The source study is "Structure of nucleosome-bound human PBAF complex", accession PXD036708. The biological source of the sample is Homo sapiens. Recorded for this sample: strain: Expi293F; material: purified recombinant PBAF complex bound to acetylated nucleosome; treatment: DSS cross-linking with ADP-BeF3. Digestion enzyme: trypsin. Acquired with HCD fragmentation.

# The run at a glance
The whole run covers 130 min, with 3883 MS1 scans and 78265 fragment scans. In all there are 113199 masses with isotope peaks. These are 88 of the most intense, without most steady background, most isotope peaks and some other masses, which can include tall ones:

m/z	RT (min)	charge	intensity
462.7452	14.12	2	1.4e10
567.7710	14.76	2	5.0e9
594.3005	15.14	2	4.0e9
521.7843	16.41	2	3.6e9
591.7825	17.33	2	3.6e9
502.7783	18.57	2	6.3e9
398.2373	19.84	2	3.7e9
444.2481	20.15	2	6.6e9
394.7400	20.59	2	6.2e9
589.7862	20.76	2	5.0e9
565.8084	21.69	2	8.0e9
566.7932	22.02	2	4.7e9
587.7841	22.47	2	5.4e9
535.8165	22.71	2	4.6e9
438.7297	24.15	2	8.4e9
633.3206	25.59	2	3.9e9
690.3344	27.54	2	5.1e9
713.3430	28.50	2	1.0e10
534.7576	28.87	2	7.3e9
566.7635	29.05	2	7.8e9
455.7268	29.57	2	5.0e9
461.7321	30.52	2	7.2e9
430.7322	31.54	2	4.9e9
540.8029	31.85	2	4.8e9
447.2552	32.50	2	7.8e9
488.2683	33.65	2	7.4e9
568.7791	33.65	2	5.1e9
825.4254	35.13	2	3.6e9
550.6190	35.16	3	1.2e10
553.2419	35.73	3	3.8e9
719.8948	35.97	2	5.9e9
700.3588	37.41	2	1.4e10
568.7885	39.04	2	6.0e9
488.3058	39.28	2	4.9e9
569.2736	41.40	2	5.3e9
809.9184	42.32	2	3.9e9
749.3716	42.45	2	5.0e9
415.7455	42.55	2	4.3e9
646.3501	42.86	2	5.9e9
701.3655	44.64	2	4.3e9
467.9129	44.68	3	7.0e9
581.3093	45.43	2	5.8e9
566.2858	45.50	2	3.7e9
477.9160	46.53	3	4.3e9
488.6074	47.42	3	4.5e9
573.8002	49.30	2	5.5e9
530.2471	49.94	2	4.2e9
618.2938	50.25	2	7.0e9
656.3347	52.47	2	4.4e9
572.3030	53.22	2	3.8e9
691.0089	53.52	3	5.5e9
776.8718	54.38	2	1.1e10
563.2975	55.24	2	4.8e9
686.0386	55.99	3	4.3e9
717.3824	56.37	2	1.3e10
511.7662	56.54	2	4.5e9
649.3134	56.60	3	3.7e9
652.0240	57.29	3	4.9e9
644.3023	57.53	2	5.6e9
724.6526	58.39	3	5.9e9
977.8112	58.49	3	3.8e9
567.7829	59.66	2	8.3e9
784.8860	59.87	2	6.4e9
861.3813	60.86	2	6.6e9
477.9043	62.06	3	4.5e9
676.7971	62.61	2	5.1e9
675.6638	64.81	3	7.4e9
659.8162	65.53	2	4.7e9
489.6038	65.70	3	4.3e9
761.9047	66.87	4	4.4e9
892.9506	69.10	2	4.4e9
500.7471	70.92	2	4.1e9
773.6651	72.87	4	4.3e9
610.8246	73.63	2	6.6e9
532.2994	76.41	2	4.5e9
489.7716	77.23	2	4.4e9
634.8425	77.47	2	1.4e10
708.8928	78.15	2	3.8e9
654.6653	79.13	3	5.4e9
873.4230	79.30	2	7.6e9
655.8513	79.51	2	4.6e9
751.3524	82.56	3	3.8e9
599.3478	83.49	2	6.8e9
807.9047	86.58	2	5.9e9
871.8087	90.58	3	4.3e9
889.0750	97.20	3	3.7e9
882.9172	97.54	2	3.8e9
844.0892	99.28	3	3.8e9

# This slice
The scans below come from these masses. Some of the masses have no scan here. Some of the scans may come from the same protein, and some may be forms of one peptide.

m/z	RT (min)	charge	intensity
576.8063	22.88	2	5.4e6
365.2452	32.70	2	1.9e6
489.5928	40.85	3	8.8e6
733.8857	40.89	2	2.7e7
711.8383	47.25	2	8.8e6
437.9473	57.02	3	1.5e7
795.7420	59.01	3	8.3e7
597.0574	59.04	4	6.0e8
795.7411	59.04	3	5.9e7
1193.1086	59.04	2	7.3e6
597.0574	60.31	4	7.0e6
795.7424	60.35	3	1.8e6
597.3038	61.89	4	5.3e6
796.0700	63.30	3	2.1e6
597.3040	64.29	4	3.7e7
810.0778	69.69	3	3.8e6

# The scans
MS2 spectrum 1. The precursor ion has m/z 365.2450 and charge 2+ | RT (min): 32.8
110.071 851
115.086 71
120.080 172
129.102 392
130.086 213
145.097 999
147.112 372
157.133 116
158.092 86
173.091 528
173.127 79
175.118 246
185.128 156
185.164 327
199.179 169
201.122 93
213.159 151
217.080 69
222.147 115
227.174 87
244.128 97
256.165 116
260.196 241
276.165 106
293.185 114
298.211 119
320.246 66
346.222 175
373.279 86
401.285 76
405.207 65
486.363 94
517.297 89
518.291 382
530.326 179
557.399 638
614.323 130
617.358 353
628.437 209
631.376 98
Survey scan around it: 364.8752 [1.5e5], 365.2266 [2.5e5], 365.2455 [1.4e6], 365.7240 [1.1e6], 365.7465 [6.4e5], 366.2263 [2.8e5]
Marked peaks: 147.112 y1 | 260.196 y2 | 373.279 y3 | 486.363 y4 | 557.399 y5 | 628.437 y6 | 173.091 b2 | 244.128 b3 | 129.102 y1-H2O | 130.086 y1-NH3 | 145.097 a2 | 256.165 internal AAL | 298.211 internal ALI
Leading candidate: TAALILK
Reliability: very strong
Runners-up: none

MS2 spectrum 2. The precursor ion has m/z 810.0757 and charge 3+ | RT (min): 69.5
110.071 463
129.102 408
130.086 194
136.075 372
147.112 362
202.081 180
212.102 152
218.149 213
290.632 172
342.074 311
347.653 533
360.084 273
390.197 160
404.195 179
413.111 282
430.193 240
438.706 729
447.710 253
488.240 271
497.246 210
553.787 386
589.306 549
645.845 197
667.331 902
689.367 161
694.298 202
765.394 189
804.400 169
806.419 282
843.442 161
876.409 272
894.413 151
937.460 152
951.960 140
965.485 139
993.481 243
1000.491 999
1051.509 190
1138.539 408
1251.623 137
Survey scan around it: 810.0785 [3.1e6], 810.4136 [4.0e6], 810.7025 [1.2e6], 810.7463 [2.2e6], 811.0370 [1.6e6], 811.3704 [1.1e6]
Marked peaks: 147.112 y1 | 218.149 y2 | 806.419 y8 | 937.460 y9 | 1051.509 y10 | 1138.539 y11 | 1251.623 y12 | 290.632 b4++ | 694.298 b5 | 347.653 b5++ | 404.195 b6++ | 894.413 b7 | 447.710 b7++ | 993.481 b8 | 497.246 b8++ | 553.787 b9++ | 589.306 b10++ | 645.845 b11++ | 689.367 b12++ | 129.102 y1-H2O | 130.086 y1-NH3 | 876.409 b7-H2O | 438.706 b7-H2O++ | 488.240 b8-H2O++ | 965.485 a8 | 804.400 p-NH3+++ | 202.081 internal SN | 110.071 imm. H
Leading candidate: (carb)-RHENNLSVLAISNMEASSTLAK
Reliability: moderate
Runners-up: none

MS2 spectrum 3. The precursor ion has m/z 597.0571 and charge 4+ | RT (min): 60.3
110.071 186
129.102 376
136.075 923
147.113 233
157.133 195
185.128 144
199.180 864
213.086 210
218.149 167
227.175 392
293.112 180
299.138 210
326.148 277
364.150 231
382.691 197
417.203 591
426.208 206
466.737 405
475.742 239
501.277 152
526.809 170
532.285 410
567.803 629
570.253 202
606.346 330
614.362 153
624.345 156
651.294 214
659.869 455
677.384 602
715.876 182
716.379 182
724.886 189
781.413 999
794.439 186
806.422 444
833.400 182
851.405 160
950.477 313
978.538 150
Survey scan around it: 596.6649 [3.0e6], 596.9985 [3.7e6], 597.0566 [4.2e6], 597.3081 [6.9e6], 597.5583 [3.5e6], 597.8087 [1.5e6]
Marked peaks: 147.113 y1 | 218.149 y2 | 606.346 y6 | 677.384 y7 | 806.422 y8 | 651.294 b5 | 326.148 b5++ | 382.691 b6++ | 851.405 b7 | 426.208 b7++ | 950.477 b8 | 475.742 b8++ | 532.285 b9++ | 567.803 b10++ | 624.345 b11++ | 724.886 b13++ | 129.102 y1-H2O | 833.400 b7-H2O | 417.203 b7-H2O++ | 466.737 b8-H2O++ | 715.876 b13-H2O++ | 157.133 internal LA-CO | 185.128 internal LA | 110.071 imm. H | 716.379 b13-H2O++ iso1
Leading candidate: RHENNLSVLAISNMEASSTLAK
Reliability: very strong
Runners-up: none

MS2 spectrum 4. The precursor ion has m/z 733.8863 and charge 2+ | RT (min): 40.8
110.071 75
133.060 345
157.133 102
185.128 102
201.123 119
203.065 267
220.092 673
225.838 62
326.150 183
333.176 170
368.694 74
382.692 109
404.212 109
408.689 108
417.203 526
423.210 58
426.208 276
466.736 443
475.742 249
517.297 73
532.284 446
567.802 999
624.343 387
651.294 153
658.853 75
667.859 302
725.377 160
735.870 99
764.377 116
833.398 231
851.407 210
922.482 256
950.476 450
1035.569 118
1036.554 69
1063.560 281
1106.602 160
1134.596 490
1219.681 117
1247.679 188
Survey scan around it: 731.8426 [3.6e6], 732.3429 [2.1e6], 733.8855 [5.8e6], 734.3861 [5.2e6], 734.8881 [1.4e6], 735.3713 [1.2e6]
Against scan 3, the neutral mass is about 918.44 Da lighter. Shared peaks include that scan's b6++, b7, b7++, b8, b8++, b9++, b10++ and b11++.
Marked peaks: 133.060 y1 | 220.092 y2 | 333.176 y3 | 404.212 y4 | 517.297 y5 | 423.210 b3 | 651.294 b5 | 764.377 b6 | 382.692 b6++ | 851.407 b7 | 426.208 b7++ | 950.476 b8 | 475.742 b8++ | 1063.560 b9 | 532.284 b9++ | 1134.596 b10 | 567.802 b10++ | 1247.679 b11 | 624.343 b11++ | 667.859 b12++ | 203.065 y2-NH3 | 833.398 b7-H2O | 417.203 b7-H2O++ | 466.736 b8-H2O++ | 658.853 b12-H2O++ | 922.482 a8 | 1035.569 a9 | 1106.602 a10 | 1219.681 a11 | 725.377 p-NH3++ | 157.133 internal LA-CO | 185.128 internal LA | 201.123 internal LS | 110.071 imm. H
Leading candidate: RHENNLSVLAISN
Reliability: very strong
Runners-up: none

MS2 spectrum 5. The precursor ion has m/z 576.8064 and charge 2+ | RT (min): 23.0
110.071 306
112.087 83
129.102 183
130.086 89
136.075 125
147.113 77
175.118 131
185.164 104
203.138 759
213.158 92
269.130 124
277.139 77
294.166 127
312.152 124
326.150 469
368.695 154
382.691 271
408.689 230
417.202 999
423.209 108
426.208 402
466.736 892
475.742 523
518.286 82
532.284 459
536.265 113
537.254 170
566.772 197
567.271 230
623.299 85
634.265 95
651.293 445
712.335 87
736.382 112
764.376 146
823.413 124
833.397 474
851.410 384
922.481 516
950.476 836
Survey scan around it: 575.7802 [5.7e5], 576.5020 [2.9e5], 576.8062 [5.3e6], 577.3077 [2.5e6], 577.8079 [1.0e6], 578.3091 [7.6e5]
Against scan 4, this peptide measures about 314.16 Da lighter. The peaks in common include scan 4's b5, b6, b6++, b7, b7++, b8, b8++ and b9++. Moved by the same mass: scan 4's y5 to 203.138 (y2 here).
Marked peaks: 203.138 y2 | 294.166 b2 | 423.209 b3 | 537.254 b4 | 651.293 b5 | 326.150 b5++ | 764.376 b6 | 382.691 b6++ | 851.410 b7 | 426.208 b7++ | 950.476 b8 | 475.742 b8++ | 532.284 b9++ | 277.139 b2-NH3 | 634.265 b5-NH3 | 833.397 b7-H2O | 417.202 b7-H2O++ | 466.736 b8-H2O++ | 623.299 a5 | 736.382 a6 | 823.413 a7 | 922.481 a8 | 185.164 internal VL-CO | 213.158 internal VL | 110.071 imm. H | 112.087 imm. R-NH3
Leading candidate: RHENNLSVLA
Reliability: very strong
Runners-up: none

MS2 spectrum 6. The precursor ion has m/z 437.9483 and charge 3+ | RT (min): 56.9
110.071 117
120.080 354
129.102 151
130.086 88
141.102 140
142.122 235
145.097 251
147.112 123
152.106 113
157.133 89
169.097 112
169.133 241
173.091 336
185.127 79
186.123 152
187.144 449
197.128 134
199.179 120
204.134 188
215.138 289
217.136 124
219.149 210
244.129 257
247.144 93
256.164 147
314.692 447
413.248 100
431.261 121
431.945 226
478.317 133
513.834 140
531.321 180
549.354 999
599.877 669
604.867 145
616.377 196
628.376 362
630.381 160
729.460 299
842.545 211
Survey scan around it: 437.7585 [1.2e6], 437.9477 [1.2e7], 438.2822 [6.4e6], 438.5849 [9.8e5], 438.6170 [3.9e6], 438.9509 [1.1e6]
Marked peaks: 147.112 y1 | 204.134 y2 | 431.261 y4 | 616.377 y5 | 729.460 y6 | 842.545 y7 | 478.317 y8++ | 513.834 y9++ | 549.354 y10++ | 599.877 y11++ | 215.138 b2 | 129.102 y1-H2O | 130.086 y1-NH3 | 186.123 y2-H2O | 413.248 y4-H2O | 197.128 b2-H2O | 187.144 a2 | 431.945 p-H2O+++ | 145.097 internal TA-CO | 157.133 internal AL-CO | 173.091 internal TA | 185.127 internal AL | 244.129 internal TAA | 256.164 internal AAL
Leading candidate: LTAALILK(cam)NIGK
Reliability: strong
Runners-up: none

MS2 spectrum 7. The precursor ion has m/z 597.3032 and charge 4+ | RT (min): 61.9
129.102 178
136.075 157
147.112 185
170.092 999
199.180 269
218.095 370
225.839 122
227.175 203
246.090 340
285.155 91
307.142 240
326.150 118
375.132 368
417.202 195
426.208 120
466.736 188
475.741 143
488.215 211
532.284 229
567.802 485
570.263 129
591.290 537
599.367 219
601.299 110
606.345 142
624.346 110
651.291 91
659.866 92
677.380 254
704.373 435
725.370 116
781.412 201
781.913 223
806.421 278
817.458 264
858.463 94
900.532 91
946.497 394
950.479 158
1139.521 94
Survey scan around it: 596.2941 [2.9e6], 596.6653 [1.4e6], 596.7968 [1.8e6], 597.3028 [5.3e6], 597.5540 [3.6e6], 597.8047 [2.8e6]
Compared with scan 3, this peptide measures about 0.98 Da heavier. Shared peaks include scan 3's b8++, b9++, b10++, b11++, y1, y6, y7 and y8. Shifted by that mass, divided by the ion's charge: scan 3's b13++ to 725.370.
Marked peaks: 147.112 y1 | 606.345 y6 | 677.380 y7 | 806.421 y8 | 1139.521 y11 | 570.263 y11++ | 651.291 b5 | 326.150 b5++ | 426.208 b7++ | 950.479 b8 | 475.741 b8++ | 532.284 b9++ | 567.802 b10++ | 624.346 b11++ | 725.370 b13++ | 129.102 y1-H2O | 417.202 b7-H2O++ | 466.736 b8-H2O++
Leading candidate: RHENNLSVLAISN(deam)MEASSTLAK
Reliability: strong
Runners-up: none

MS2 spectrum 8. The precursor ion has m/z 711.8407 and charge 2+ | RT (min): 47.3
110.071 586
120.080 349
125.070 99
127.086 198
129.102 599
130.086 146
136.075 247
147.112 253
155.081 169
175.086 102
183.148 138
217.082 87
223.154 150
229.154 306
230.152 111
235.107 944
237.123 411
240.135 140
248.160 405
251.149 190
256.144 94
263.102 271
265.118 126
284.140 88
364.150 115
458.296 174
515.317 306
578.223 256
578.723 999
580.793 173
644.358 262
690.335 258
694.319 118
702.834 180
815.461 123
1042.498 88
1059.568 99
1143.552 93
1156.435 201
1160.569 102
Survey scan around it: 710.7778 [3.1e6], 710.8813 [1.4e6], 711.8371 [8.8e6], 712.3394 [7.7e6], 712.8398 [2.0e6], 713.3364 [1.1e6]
Marked peaks: 147.112 y1 | 248.160 y2 | 458.296 y4 | 515.317 y5 | 644.358 y6 | 815.461 y7 | 1160.569 y10 | 580.793 y10++ | 263.102 b2 | 364.150 b3 | 129.102 y1-H2O | 130.086 y1-NH3 | 230.152 y2-H2O | 1042.498 y9-NH3 | 1143.552 y10-NH3 | 235.107 a2 | 702.834 p-H2O++ | 127.086 internal GP-CO | 155.081 internal GP | 217.082 internal TD | 120.080 imm. F
Leading candidate: DFTDEK(carb)EGPITK
Reliability: strong
Runners-up: none

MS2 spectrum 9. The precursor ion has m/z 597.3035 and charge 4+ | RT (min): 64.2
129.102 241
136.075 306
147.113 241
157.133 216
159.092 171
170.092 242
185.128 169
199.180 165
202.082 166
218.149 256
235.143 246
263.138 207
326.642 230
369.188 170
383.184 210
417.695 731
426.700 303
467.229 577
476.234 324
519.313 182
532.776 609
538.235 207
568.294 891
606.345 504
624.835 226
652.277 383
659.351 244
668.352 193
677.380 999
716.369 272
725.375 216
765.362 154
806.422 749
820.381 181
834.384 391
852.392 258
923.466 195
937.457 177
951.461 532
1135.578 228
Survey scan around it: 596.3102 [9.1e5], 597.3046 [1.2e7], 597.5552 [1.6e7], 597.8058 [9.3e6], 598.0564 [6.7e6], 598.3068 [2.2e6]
The same precursor as scan 7, but 2 min later. A modification may sit on another residue here, which would move the fragments between the two sites. Recurring here: that scan's b13++, y1, y6, y7 and y8.
Marked peaks: 147.113 y1 | 218.149 y2 | 519.313 y5 | 606.345 y6 | 677.380 y7 | 806.422 y8 | 937.457 y9 | 538.235 b4 | 652.277 b5 | 326.642 b5++ | 765.362 b6 | 383.184 b6++ | 852.392 b7 | 426.700 b7++ | 951.461 b8 | 476.234 b8++ | 532.776 b9++ | 1135.578 b10 | 568.294 b10++ | 624.835 b11++ | 668.352 b12++ | 725.375 b13++ | 129.102 y1-H2O | 834.384 b7-H2O | 417.695 b7-H2O++ | 467.229 b8-H2O++ | 659.351 b12-H2O++ | 716.369 b13-H2O++ | 923.466 a8 | 157.133 internal LA-CO | 185.128 internal LA | 202.082 internal SN
Leading candidate: RHEN(deam)NLSVLAISNMEASSTLAK
Reliability: moderate
Runners-up: RHENN(deam)LSVLAISNMEASSTLAK (very weak)

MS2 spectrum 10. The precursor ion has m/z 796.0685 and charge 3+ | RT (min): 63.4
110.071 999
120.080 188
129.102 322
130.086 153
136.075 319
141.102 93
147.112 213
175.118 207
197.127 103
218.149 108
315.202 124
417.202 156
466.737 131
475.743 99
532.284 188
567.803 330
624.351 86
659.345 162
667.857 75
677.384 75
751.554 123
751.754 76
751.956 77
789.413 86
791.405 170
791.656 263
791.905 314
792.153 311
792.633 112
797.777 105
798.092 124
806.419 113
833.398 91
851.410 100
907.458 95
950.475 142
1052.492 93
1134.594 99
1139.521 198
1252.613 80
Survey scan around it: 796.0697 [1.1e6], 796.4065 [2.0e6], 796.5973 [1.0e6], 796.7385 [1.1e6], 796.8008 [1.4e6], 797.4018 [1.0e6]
The same neutral mass as scan 7, at another charge. Recurring here: that scan's b8++, b9++, b10++, b11++, y1, y7, y8 and y11.
Marked peaks: 147.112 y1 | 218.149 y2 | 677.384 y7 | 806.419 y8 | 1052.492 y10 | 1139.521 y11 | 1252.613 y12 | 851.410 b7 | 950.475 b8 | 475.743 b8++ | 532.284 b9++ | 1134.594 b10 | 567.803 b10++ | 624.351 b11++ | 667.857 b12++ | 129.102 y1-H2O | 130.086 y1-NH3 | 833.398 b7-H2O | 417.202 b7-H2O++ | 466.737 b8-H2O++ | 659.345 b12-NH3++ | 110.071 imm. H
Leading candidate: RHENNLSVLAISN(deam)MEASSTLAK
Reliability: strong
Runners-up: none

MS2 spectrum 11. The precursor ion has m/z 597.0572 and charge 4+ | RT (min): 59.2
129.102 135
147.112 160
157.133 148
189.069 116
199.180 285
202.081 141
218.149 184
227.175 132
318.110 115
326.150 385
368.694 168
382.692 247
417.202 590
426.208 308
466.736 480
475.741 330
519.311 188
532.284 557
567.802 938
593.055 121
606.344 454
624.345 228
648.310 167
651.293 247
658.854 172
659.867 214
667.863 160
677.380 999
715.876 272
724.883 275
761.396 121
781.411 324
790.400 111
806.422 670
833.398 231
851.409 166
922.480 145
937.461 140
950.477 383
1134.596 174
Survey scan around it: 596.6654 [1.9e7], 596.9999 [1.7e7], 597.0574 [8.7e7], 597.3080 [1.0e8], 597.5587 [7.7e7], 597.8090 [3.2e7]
Same precursor as scan 3. Recurring here: that scan's b10++, b11++, b13++, y1, y2, y6, y7 and y8.
Marked peaks: 147.112 y1 | 218.149 y2 | 519.311 y5 | 606.344 y6 | 677.380 y7 | 806.422 y8 | 937.461 y9 | 651.293 b5 | 326.150 b5++ | 382.692 b6++ | 851.409 b7 | 426.208 b7++ | 950.477 b8 | 475.741 b8++ | 532.284 b9++ | 1134.596 b10 | 567.802 b10++ | 624.345 b11++ | 667.863 b12++ | 724.883 b13++ | 790.400 b14++ | 129.102 y1-H2O | 833.398 b7-H2O | 417.202 b7-H2O++ | 466.736 b8-H2O++ | 658.854 b12-H2O++ | 715.876 b13-H2O++ | 922.480 a8 | 202.081 internal SN
Leading candidate: RHENNLSVLAISNMEASSTLAK
Reliability: very strong
Runners-up: none

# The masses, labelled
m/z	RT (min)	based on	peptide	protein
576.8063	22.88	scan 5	RHENNLSVLA	ARID2
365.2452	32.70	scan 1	TAALILK	ARID2
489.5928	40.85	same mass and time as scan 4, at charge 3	RHENNLSVLAISN	ARID2
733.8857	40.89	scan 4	RHENNLSVLAISN	ARID2
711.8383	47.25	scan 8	DFTDEK(carb)EGPITK	ARID2
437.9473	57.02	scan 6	LTAALILK(cam)NIGK	ARID2
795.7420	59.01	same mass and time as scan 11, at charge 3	RHENNLSVLAISNMEASSTLAK	ARID2
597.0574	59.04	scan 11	RHENNLSVLAISNMEASSTLAK	ARID2
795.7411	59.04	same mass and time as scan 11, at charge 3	RHENNLSVLAISNMEASSTLAK	ARID2
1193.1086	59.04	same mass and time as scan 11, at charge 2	RHENNLSVLAISNMEASSTLAK	ARID2
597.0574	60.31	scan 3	RHENNLSVLAISNMEASSTLAK	ARID2
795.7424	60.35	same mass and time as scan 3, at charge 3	RHENNLSVLAISNMEASSTLAK	ARID2
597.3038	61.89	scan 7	RHENNLSVLAISN(deam)MEASSTLAK	ARID2
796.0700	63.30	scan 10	RHENNLSVLAISN(deam)MEASSTLAK	ARID2
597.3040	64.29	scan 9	RHEN(deam)NLSVLAISNMEASSTLAK (site uncertain)	ARID2
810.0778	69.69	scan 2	(carb)-RHENNLSVLAISNMEASSTLAK (uncertain)	ARID2, if the peptide is right

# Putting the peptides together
- Scans 1, 3, 4, 5, 6, 7, 8, 9, 10 and 11: 6 peptides of AT-rich interactive domain-containing protein 2 (ARID2, Q68CP9). These scans cover residues 1755-1766, 1770-1781 and 1792-1813 of its 1835 residues. Scan 2 may belong here too.